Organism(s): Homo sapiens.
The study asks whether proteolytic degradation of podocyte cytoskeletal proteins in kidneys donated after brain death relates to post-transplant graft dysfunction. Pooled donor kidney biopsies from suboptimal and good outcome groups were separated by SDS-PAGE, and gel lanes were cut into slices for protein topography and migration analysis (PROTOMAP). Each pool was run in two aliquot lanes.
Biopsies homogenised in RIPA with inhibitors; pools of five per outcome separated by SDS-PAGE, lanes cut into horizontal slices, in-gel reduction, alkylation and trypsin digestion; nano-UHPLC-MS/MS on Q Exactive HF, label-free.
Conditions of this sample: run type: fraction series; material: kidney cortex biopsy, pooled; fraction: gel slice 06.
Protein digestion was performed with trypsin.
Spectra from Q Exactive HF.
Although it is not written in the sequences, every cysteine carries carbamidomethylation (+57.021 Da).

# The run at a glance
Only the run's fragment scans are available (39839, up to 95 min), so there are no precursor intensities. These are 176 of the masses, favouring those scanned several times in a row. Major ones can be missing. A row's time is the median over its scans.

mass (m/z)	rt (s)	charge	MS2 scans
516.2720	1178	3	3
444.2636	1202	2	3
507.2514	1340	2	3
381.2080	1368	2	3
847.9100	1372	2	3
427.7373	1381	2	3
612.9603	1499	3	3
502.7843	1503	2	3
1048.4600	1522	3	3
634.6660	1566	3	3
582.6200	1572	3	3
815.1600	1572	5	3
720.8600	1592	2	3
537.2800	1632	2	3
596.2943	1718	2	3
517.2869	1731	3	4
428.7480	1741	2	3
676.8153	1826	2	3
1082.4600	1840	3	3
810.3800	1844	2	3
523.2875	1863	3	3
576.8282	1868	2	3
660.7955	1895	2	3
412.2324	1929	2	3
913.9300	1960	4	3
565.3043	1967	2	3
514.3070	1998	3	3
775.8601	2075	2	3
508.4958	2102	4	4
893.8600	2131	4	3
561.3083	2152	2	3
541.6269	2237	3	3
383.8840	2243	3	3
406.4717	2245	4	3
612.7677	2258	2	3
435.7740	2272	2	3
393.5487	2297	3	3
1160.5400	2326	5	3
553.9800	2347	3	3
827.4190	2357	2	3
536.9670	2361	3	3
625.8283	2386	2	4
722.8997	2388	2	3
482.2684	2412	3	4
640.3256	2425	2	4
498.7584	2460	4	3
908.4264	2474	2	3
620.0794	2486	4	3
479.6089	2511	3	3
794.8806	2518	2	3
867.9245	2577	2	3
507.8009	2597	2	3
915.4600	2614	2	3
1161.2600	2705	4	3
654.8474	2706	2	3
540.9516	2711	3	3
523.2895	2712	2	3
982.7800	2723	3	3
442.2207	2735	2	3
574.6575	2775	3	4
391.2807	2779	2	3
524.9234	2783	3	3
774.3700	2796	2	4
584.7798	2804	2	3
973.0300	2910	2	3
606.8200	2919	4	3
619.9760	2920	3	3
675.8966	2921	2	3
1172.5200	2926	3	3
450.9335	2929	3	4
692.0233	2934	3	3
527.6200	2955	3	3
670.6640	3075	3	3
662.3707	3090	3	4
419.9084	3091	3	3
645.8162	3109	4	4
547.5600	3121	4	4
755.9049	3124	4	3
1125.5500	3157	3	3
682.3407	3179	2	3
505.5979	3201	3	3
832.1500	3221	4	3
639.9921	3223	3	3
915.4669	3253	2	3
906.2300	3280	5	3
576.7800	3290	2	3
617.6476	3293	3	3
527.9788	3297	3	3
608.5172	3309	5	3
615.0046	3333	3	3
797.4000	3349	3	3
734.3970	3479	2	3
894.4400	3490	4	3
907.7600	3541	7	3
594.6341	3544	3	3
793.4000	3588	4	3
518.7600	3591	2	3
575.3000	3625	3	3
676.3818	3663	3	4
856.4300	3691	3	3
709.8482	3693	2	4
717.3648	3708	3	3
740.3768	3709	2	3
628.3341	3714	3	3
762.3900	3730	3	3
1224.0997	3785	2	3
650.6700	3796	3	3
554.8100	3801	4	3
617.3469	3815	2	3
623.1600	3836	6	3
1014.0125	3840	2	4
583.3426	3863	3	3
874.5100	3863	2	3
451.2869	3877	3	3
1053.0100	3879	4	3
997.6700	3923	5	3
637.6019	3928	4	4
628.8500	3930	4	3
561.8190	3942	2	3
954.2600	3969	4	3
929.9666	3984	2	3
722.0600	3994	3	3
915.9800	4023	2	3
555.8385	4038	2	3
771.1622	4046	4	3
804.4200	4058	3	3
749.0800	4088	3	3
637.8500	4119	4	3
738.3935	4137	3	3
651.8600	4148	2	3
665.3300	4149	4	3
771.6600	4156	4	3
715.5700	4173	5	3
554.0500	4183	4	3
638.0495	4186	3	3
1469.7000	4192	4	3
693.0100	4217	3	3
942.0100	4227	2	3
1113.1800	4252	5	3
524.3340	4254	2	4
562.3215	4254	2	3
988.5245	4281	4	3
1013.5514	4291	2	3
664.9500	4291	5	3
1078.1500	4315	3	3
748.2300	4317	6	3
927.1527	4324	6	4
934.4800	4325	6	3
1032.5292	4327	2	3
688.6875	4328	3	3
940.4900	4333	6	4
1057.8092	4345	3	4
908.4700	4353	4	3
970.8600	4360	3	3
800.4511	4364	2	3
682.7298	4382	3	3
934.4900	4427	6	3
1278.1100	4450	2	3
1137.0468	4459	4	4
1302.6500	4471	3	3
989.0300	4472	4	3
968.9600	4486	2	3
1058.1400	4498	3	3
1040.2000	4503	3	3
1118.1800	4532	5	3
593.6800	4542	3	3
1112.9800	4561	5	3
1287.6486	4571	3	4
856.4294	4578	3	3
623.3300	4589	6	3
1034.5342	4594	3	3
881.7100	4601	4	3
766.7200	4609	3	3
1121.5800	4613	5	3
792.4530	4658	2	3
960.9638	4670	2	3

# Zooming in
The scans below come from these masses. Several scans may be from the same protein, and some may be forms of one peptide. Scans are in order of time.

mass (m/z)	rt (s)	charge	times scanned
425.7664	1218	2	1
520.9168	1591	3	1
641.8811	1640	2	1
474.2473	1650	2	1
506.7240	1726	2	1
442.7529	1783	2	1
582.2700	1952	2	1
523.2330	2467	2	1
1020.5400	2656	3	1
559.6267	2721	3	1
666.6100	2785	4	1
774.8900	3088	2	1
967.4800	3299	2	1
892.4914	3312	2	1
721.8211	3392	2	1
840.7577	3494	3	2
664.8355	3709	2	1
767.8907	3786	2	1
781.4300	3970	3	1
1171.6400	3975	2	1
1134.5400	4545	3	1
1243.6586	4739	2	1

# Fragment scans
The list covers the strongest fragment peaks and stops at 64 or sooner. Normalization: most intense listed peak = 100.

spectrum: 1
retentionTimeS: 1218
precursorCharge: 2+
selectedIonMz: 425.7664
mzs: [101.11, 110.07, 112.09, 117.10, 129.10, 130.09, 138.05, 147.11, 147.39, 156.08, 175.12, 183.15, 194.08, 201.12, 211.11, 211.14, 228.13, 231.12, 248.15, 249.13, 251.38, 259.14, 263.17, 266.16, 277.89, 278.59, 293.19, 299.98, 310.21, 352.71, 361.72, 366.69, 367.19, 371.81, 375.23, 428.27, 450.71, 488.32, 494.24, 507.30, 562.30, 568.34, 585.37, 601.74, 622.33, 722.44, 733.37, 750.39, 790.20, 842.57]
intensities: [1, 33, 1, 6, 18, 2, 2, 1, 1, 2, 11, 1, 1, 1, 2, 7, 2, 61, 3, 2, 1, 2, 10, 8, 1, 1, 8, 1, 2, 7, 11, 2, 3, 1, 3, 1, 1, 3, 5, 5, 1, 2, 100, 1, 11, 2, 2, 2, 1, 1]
Likeliest peptide: KHPLVTR
Reliability: secure, 99%
Interpreted peaks:
a1: 101.11
Imm-H: 110.07
Imm-R-NH3: 112.09
y1: 175.12
internal PL-CO: 183.15
internal VT: 201.12
internal PL: 211.14
b2-H2O: 248.15
b2-NH3: 249.13
y2-NH3: 259.14
b2: 266.16
y5^2: 293.19
internal PLV: 310.21
y6-H2O^2: 352.71
y6^2: 361.72
y3: 375.23
y4: 488.32
y5-NH3: 568.34
y5: 585.37
y6: 722.44

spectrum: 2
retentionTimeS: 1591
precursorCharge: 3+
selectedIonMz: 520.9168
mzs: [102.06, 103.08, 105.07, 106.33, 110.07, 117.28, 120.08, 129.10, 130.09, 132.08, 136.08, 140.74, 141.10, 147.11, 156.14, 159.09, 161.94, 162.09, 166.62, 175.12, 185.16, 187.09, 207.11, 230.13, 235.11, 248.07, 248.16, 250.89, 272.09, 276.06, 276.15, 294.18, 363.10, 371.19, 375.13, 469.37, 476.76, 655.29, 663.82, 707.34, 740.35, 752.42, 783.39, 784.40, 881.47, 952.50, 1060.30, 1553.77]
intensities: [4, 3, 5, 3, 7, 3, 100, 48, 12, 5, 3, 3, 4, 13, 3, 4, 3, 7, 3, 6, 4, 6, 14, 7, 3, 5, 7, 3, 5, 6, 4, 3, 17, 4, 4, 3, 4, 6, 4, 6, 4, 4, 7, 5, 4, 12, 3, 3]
Likeliest peptide: FSCDVAEGKYKEK
Reliability: secure, 99%
Interpreted peaks:
Imm-E: 102.06
Imm-F: 120.08
y1-H2O: 129.10
y1-NH3: 130.09
Imm-Y: 136.08
y1: 147.11
a2: 207.11
b2: 235.11
internal SC: 248.07
internal CD: 276.06
y2: 276.15
internal SCD: 363.10
internal CDV: 375.13
y8^2: 476.76
y11^2: 663.82
y12^2: 707.34
y6: 752.42
y7: 881.47
y8: 952.50

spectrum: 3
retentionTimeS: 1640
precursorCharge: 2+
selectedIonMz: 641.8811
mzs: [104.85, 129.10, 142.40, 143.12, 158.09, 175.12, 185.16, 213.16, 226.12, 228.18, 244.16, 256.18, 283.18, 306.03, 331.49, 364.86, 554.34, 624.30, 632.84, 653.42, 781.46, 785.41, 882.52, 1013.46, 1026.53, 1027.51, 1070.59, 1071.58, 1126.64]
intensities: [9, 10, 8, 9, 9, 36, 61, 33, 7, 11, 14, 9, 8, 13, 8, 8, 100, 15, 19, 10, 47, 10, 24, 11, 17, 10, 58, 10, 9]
Likeliest peptide: LVSTTGAVPGKPR
Reliability: secure, 99%
Interpreted peaks:
y1-NH3: 158.09
y1: 175.12
a2: 185.16
b2: 213.16
internal PGK: 283.18
y5: 554.34
y8: 781.46
y9: 882.52
y11: 1070.59

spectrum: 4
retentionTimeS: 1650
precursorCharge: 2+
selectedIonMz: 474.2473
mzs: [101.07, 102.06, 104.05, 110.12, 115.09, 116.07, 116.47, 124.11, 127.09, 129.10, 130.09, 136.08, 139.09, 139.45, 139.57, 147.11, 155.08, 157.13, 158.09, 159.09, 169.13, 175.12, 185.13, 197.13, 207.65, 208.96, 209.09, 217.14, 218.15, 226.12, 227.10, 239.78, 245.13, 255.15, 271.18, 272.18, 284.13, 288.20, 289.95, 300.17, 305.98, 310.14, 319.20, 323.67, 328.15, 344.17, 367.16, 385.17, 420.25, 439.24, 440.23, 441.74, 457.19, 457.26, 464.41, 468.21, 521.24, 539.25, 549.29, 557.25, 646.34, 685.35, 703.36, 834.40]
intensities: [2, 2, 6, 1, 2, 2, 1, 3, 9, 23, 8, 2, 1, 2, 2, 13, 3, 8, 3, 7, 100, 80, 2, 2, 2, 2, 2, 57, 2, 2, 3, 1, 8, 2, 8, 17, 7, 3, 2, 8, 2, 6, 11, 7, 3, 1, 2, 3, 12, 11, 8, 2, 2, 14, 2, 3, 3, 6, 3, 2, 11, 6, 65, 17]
Likeliest peptide: LMGPETTAK
Reliability: secure, 99%
Interpreted peaks:
Imm-E: 102.06
Imm-M: 104.05
y1-H2O: 129.10
y1-NH3: 130.09
y1: 147.11
a2: 217.14
y2: 218.15
b2: 245.13
internal GPE: 284.13
internal PET-H2O: 310.14
y3: 319.20
y6^2: 323.67
internal PET: 328.15
internal GPET: 385.17
y4: 420.25
y5: 549.29
y6: 646.34
y7-H2O: 685.35
y7: 703.36
y8: 834.40

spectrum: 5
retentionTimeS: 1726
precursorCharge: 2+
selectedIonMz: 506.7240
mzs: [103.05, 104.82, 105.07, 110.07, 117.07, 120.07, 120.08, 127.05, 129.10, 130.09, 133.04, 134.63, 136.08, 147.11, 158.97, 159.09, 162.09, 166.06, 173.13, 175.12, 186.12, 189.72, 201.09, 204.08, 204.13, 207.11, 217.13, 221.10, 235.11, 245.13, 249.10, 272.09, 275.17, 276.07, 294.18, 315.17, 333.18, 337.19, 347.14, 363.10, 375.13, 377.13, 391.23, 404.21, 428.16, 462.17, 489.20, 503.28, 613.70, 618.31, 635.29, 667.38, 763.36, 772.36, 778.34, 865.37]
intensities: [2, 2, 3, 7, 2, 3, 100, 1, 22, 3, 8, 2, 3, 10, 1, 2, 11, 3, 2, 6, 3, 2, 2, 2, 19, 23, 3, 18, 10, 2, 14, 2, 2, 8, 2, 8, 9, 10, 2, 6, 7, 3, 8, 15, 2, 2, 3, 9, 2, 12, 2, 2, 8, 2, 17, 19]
Against scan 2, this peptide measures about 548.30 Da lighter. The peaks in common include scan 2's b2 and y1. Shifted by that mass: scan 2's y7 to 333.18 (y3 here), y8 to 404.21 (y4 here).
Likeliest peptide: FSCDVAEGK
Reliability: secure, 99%
Interpreted peaks:
Imm-F: 120.08
y1-H2O: 129.10
y1-NH3: 130.09
Imm-C(cam): 133.04
y1: 147.11
y2-H2O: 186.12
internal AE: 201.09
y2: 204.13
a2: 207.11
b2: 235.11
internal CD: 276.07
y3-H2O: 315.17
y3: 333.18
internal SCD: 363.10
internal CDV: 375.13
b3-H2O: 377.13
y4: 404.21
internal SCDV: 462.17
y5: 503.28
y6: 618.31
y7: 778.34
y8: 865.37

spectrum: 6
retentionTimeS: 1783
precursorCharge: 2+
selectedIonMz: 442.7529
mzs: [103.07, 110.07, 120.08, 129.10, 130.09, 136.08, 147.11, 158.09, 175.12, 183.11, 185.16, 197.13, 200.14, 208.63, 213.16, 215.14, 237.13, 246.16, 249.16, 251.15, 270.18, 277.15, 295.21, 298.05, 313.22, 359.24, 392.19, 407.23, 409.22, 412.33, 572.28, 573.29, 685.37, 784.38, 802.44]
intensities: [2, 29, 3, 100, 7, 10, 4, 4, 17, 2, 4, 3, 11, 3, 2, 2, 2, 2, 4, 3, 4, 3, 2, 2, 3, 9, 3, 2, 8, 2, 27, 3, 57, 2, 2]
Likeliest peptide: AKLYFSR
Reliability: secure, 99%
Interpreted peaks:
Imm-F: 120.08
Imm-Y: 136.08
y1-NH3: 158.09
y1: 175.12
b2-NH3: 183.11
b2: 200.14
internal LY-CO: 249.16
internal LY: 277.15
b3-H2O: 295.21
b3: 313.22
y3-NH3: 392.19
y6^2: 407.23
y3: 409.22
y4: 572.28
y5: 685.37

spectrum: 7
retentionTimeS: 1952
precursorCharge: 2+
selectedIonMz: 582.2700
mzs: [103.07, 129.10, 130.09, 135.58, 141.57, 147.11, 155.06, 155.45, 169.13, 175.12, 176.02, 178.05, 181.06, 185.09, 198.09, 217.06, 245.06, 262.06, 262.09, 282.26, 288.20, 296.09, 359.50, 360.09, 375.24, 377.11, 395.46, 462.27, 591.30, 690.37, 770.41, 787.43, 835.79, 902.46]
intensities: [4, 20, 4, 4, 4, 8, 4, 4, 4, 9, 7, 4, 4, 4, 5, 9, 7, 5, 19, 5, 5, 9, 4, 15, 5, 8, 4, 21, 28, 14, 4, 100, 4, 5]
Likeliest peptide: M(ox)NDPVESSLR
Reliability: secure, 99%
Interpreted peaks:
y1: 175.12
b2-CH4SO: 198.09
b2-NH3: 245.06
b2: 262.09
y2: 288.20
b3-NH3: 360.09
y3: 375.24
b3: 377.11
y4: 462.27
y5: 591.30
y7-NH3: 770.41
y7: 787.43
y8: 902.46

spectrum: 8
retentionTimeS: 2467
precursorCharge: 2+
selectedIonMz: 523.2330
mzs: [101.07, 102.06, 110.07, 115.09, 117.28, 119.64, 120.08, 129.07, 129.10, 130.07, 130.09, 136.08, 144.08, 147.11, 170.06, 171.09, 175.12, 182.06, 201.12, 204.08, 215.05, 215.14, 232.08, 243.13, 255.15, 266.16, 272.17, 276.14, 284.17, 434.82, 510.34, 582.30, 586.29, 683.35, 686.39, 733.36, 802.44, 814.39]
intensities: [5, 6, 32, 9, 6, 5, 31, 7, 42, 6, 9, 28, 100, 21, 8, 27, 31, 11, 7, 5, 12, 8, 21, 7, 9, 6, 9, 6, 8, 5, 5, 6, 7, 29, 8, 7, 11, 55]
Likeliest peptide: ACMTYFPR
Reliability: secure, 99%
Interpreted peaks:
Imm-F: 120.08
Imm-Y: 136.08
y1: 175.12
a2: 204.08
b2: 232.08
y2-NH3: 255.15
y2: 272.17
y4: 582.30
y5: 683.35
y6: 814.39

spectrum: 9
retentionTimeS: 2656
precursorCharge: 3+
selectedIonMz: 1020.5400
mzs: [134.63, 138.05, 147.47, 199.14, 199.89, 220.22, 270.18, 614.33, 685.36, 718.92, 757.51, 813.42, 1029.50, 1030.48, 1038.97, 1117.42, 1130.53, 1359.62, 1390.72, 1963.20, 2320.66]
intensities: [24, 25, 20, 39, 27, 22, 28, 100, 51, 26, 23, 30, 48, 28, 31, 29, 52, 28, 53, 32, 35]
Likeliest peptide: VVAVNNIGRGPPSEPVLTQTSEQAPSSAPR as its M+1 isotope
Reliability: probable, 85%
Interpreted peaks:
b2: 199.14
b3: 270.18
y6: 614.33
y7: 685.36
y8: 813.42
y10: 1029.50
y11: 1130.53
b14: 1390.72

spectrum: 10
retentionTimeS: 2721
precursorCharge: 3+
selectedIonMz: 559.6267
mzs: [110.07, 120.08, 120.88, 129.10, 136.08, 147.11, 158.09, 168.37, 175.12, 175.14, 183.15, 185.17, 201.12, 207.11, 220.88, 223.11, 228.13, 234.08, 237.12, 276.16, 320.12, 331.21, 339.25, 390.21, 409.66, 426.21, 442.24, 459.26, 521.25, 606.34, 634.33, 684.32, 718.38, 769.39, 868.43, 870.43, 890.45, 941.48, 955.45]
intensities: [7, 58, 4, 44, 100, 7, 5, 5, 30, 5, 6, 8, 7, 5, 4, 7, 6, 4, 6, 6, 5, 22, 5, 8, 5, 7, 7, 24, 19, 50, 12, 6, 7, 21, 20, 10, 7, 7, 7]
Likeliest peptide: KYTEITATYFQGVR
Reliability: probable, 90%
Interpreted peaks:
Imm-F: 120.08
Imm-Y: 136.08
y1-NH3: 158.09
y1: 175.12
y3: 331.21
y4-NH3: 442.24
y4: 459.26
y5: 606.34
b6-H2O: 718.38
y6: 769.39
b8-H2O: 890.45
y8: 941.48
Likely interfering peptide: YSSFLMGASR, charge 2, m/z 559.77; its peaks: y4 390.21, y5 521.25, y6 634.33, y8 868.43

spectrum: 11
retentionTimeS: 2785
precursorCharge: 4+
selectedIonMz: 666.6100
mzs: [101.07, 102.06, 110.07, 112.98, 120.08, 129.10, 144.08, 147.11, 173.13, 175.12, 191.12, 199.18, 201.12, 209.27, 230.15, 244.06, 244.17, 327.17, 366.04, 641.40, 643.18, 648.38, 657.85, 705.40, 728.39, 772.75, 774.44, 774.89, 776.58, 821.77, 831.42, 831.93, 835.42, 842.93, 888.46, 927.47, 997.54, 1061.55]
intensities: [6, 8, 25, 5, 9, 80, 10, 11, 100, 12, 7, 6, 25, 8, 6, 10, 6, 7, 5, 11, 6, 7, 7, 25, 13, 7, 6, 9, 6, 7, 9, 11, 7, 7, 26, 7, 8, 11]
Likeliest peptide: SLEETSKLIIEETKPCVPVSM(ox)KK as its M+1 isotope
Reliability: favoured, 75%
Could also be: SLEETSKLIIEETKPCVP(ox)VSMKK as its M+1 isotope - outside chance, 10%
Too few site-determining ions to place the modification firmly.
Interpreted peaks (top candidate):
Imm-E: 102.06
y1-H2O: 129.10
y1: 147.11
a2: 173.13
b2: 201.12
internal TK: 230.15
y6-CH4SO: 641.40
y6: 705.40
b13-H2O^2: 728.39
y13^2: 774.89
y14^2: 831.42
b8: 888.46
y9-CH4SO: 997.54
y9: 1061.55

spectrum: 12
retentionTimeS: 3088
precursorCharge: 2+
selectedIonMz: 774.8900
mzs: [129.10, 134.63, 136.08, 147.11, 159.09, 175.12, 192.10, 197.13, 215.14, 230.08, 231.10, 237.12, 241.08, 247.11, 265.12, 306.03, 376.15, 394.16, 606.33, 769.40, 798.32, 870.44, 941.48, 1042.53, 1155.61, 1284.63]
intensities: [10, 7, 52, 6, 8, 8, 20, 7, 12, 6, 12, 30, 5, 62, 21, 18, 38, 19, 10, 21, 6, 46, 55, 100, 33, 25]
Compared with scan 10, this peptide measures about 128.09 Da lighter. The peaks in common include scan 10's y1, y5, y6 and y8.
Likeliest peptide: YTEITATYFQGVR
Reliability: secure, 99%
Interpreted peaks:
Imm-Y: 136.08
y1: 175.12
internal IT-H2O: 197.13
internal IT: 215.14
internal TE: 231.10
a2: 237.12
b2-H2O: 247.11
b2: 265.12
b3-H2O: 376.15
b3: 394.16
y5: 606.33
y6: 769.40
y7: 870.44
y8: 941.48
y9: 1042.53
y10: 1155.61
y11: 1284.63

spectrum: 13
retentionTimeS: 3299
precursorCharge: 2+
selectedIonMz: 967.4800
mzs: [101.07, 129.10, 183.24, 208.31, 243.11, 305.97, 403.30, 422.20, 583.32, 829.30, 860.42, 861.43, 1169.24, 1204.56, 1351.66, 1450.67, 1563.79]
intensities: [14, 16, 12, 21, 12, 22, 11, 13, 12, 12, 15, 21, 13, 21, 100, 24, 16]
Likeliest peptide: GGQQLVFNFYSFKENR
Reliability: probable, 90%
Interpreted peaks:
Imm-Q: 101.07
b3: 243.11
b6: 583.32
y9: 1204.56
y10: 1351.66
y12: 1563.79

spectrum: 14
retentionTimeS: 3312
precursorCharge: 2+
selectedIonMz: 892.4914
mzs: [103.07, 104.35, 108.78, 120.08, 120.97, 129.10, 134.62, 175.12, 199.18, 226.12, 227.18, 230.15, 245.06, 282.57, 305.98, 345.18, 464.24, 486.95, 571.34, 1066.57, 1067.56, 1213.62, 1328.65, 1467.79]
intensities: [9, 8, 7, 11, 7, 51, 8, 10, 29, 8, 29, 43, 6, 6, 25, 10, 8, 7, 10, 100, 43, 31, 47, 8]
Likeliest peptide: IITKDFPQYFAVVSR
Reliability: probable, 90%
Interpreted peaks:
Imm-F: 120.08
y1: 175.12
a2: 199.18
internal PQ: 226.12
b2: 227.18
internal TK: 230.15
internal TKD: 345.18
b5: 571.34
y9: 1066.57
y10: 1213.62
y11: 1328.65

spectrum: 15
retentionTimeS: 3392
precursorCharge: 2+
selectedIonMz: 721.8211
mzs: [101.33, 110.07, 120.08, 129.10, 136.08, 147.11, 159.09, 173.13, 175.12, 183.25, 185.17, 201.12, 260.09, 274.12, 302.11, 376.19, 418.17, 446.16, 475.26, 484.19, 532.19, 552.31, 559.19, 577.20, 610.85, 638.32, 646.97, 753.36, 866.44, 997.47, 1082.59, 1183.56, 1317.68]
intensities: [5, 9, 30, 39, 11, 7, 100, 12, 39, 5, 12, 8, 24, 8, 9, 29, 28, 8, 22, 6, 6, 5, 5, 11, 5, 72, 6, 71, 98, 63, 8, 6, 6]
Likeliest peptide: SGDWMIDYVSNR
Reliability: secure, 99%
Interpreted peaks:
Imm-Y: 136.08
Imm-W: 159.09
y1: 175.12
b3: 260.09
internal DW-CO: 274.12
internal DW: 302.11
y3: 376.19
a4: 418.17
b4: 446.16
y4: 475.26
b5-H2O: 559.19
b5: 577.20
y5: 638.32
y6: 753.36
y7: 866.44
y8: 997.47
y9: 1183.56

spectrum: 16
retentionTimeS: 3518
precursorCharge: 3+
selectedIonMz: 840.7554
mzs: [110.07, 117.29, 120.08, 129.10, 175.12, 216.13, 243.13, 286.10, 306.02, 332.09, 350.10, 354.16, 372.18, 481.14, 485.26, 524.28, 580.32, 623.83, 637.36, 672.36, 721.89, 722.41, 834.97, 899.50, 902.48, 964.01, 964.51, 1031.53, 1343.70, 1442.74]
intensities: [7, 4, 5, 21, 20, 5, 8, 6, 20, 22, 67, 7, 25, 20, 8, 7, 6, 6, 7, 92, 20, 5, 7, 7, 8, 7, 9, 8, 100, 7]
Likeliest peptide: DSM(ox)MIEELLVPSKEQHLTFTR
Reliability: secure, 98%
Interpreted peaks:
Imm-H: 110.07
Imm-F: 120.08
y1: 175.12
internal SK: 216.13
internal IE: 243.13
b3-CH4SO: 286.10
b3-H2O: 332.09
b3: 350.10
internal IEE-H2O: 354.16
internal IEE: 372.18
b4: 481.14
internal IEEL: 485.26
y4: 524.28
y9^2: 580.32
y10^2: 623.83
y5: 637.36
y11^2: 672.36
y12^2: 721.89
y14^2: 834.97
y15^2: 899.50
y7: 902.48
y16^2: 964.01
y16^2 iso1: 964.51
y8: 1031.53
y11: 1343.70

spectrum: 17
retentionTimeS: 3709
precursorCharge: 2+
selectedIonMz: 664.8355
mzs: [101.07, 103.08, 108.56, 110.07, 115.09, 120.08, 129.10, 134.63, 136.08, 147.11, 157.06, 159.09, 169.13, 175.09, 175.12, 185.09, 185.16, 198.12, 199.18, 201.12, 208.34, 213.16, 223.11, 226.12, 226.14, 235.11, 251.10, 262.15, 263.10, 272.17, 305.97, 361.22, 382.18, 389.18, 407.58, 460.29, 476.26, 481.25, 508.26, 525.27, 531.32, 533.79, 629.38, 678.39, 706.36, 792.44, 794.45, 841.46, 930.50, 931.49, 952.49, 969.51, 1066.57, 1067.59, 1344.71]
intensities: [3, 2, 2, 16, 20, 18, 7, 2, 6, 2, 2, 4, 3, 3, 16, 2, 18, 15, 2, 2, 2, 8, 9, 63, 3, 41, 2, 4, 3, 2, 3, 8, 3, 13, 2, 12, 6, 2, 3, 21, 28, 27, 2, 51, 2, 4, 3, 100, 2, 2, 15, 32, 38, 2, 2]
Likeliest peptide: DFPQYFAVVSR
Reliability: secure, 99%
Interpreted peaks:
Imm-Q: 101.07
Imm-F: 120.08
Imm-Y: 136.08
y1: 175.12
internal PQ-CO: 198.12
internal PQ: 226.12
a2: 235.11
y2: 262.15
b2: 263.10
y3: 361.22
internal YFA: 382.18
internal PQY: 389.18
y4: 460.29
y8-H2O^2: 476.26
internal YFAV: 481.25
y9-NH3^2: 525.27
y5: 531.32
y9^2: 533.79
y6: 678.39
internal PQYFAV: 706.36
y7: 841.46
y8-NH3: 952.49
y8: 969.51
y9: 1066.57

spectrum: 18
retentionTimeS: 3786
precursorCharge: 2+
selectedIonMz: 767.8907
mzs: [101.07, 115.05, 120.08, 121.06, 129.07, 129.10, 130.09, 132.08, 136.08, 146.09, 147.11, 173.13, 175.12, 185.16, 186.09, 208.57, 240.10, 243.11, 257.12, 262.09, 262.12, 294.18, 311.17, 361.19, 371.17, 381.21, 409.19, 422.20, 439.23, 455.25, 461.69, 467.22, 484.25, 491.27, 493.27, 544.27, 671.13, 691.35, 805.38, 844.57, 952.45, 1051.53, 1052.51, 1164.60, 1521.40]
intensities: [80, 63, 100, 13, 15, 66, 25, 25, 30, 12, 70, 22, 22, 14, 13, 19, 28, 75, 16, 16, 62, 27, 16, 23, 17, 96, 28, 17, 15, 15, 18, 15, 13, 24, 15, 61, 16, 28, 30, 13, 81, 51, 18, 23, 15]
Relative to scan 13, the neutral mass is about 399.18 Da lighter. Shared peaks include that scan's b3. Shifted by that mass: that scan's y9 to 805.38 (y6 here), y12 to 1164.60 (y9 here).
Likeliest peptide: GGQQLVFNFYSFK
Reliability: secure, 99%
Interpreted peaks:
Imm-Q: 101.07
b2: 115.05
Imm-F: 120.08
y1-H2O: 129.10
y1-NH3: 130.09
Imm-Y: 136.08
y1: 147.11
internal GQ: 186.09
b3: 243.11
internal QQ: 257.12
internal FN: 262.12
y2: 294.18
b4: 371.17
y3: 381.21
internal FNF: 409.19
b5-NH3: 467.22
b5: 484.25
y4: 544.27
y5: 691.35
y6: 805.38
y7: 952.45
y8: 1051.53
y9: 1164.60

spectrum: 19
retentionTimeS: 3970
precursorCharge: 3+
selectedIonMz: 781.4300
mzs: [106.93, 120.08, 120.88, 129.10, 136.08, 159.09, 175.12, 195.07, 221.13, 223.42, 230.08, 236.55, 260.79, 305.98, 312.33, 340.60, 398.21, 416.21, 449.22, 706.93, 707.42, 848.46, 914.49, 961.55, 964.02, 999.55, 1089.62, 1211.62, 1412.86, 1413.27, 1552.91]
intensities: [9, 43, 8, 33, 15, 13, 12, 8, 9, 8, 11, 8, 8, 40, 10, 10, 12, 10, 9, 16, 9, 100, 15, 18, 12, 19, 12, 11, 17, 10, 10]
Likeliest peptide: SGSLAVDNADPILKIPFASLASR
Reliability: probable, 90%
Interpreted peaks:
Imm-F: 120.08
y1: 175.12
internal DN: 230.08
b5-H2O: 398.21
b5: 416.21
y13^2: 706.93
y8: 848.46
y17^2: 914.49
y9: 961.55
y18^2: 964.02
y19^2: 999.55
y10: 1089.62
y13: 1412.86

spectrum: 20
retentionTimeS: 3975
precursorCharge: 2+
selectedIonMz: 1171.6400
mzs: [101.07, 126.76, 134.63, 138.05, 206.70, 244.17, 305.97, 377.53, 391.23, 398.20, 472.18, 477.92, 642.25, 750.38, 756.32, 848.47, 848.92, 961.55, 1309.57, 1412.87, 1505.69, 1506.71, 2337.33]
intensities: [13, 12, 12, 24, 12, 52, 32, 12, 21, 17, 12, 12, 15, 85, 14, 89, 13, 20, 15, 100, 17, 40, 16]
Same neutral mass as scan 19, in a different charge state and at about the same time. The peaks in common include scan 19's y8, y9 and y13.
Likeliest peptide: SGSLAVDNADPILKIPFASLASR
Reliability: uncertain, 60%
Interpreted peaks:
b5-H2O: 398.20
y8: 848.47
y9: 961.55
y13: 1412.87

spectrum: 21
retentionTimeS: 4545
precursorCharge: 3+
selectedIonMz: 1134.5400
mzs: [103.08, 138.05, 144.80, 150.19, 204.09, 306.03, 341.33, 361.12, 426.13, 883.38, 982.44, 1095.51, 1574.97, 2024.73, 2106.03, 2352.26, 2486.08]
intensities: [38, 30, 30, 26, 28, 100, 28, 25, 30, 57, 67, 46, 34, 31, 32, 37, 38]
Likeliest peptide: LEEVCLKDPMSVADSLYN(deam)LQLVQDFCASR
Reliability: outside chance, 30%
Could also be: LEEVCLKDPMSVADSLYNLQLVQDFCASR as its M+1 isotope - outside chance, 20%; LEEVCLKDPMSVADSLYNLQ(deam)LVQDFCASR - outside chance, 5%
Either deamidation, or the instrument picked a heavier isotope.
Interpreted peaks (top candidate):
y7: 883.38
y8: 982.44
y9: 1095.51

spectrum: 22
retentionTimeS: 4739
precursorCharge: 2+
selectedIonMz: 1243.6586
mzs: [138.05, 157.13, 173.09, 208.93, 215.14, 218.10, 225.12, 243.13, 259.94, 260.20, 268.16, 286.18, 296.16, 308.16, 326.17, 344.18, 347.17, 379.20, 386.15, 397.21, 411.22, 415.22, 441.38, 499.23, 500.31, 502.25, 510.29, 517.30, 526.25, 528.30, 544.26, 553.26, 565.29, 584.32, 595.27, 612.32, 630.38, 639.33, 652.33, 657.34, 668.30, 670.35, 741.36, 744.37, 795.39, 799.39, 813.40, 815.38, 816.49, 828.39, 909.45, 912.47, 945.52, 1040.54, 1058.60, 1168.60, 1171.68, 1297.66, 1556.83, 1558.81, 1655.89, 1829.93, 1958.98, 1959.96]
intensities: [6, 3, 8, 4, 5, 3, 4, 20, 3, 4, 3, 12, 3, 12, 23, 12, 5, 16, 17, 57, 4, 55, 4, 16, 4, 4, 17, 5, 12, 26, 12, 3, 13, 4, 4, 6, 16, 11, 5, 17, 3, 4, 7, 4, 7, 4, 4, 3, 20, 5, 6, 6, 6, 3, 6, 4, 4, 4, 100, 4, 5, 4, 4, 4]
Likeliest peptide: EITAIESSVPCQLLESVLQELK
Reliability: secure, 99%
Interpreted peaks:
internal TA: 173.09
a2: 215.14
b2-H2O: 225.12
b2: 243.13
y2: 260.20
internal ITA-H2O: 268.16
internal ITA: 286.18
b3-H2O: 326.17
b3: 344.18
internal PCQ: 386.15
b4-H2O: 397.21
b4: 415.22
internal PCQL: 499.23
a5: 500.31
b5-H2O: 510.29
y4: 517.30
b5: 528.30
y5: 630.38
b6-H2O: 639.33
b6: 657.34
internal PCQLLE: 741.36
b7: 744.37
b8-H2O: 813.40
y7: 816.49
b9-H2O: 912.47
y8: 945.52
y9: 1058.60
y10: 1171.68
y13: 1556.83
y14: 1655.89
y17: 1958.98

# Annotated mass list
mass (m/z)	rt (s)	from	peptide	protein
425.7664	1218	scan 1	KHPLVTR	AGL
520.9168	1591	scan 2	FSCDVAEGKYKEK	AGL
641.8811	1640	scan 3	LVSTTGAVPGKPR	PTPRD
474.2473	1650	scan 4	LMGPETTAK	AGL
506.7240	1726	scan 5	FSCDVAEGK	AGL
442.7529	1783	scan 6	AKLYFSR	AGL
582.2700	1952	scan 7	M(ox)NDPVESSLR	ANK3
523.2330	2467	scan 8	ACMTYFPR	PELP1
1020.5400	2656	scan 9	VVAVNNIGRGPPSEPVLTQTSEQAPSSAPR as its M+1 isotope	PTPRD
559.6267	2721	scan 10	KYTEITATYFQGVR	AGL
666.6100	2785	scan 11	SLEETSKLIIEETKPCVPVSM(ox)KK as its M+1 isotope (site uncertain)	ANK3
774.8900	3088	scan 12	YTEITATYFQGVR	AGL
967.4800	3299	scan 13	GGQQLVFNFYSFKENR	ANK3
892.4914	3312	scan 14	IITKDFPQYFAVVSR	ANK3
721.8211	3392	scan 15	SGDWMIDYVSNR	AGL
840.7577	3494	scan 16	DSM(ox)MIEELLVPSKEQHLTFTR	ANK3
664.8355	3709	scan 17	DFPQYFAVVSR	ANK3 (or a close relative)
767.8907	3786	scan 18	GGQQLVFNFYSFK	ANK3
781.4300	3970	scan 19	SGSLAVDNADPILKIPFASLASR	AGL
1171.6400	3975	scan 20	SGSLAVDNADPILKIPFASLASR (uncertain)	AGL, if the peptide is right
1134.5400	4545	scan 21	LEEVCLKDPMSVADSLYN(deam)LQLVQDFCASR (only a guess)	CAMSAP3, if the peptide is right
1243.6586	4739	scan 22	EITAIESSVPCQLLESVLQELK	NUP155

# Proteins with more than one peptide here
- Scans 1, 2, 4, 5, 6, 10, 12, 15 and 19: 9 peptides of Glycogen debranching enzyme (AGL, P35573). These scans cover residues 257-269, 422-428, 511-524, 876-898, 962-973 and 1461-1476 of its 1532 residues. Scan 20 may belong here too.
- Scans 3 and 9: 2 peptides of Receptor-type tyrosine-protein phosphatase delta (PTPRD, P23468). These scans cover residues 393-422 and 816-828 of its 1912 residues.
- Scans 7, 11, 13, 14, 16, 17 and 18: 7 peptides of Ankyrin-3 (ANK3, Q12955). These scans cover residues 933-953, 1125-1139, 1320-1329, 1379-1394 and 4306-4328 of its 4377 residues. 1 of the peptides could also come from a close relative.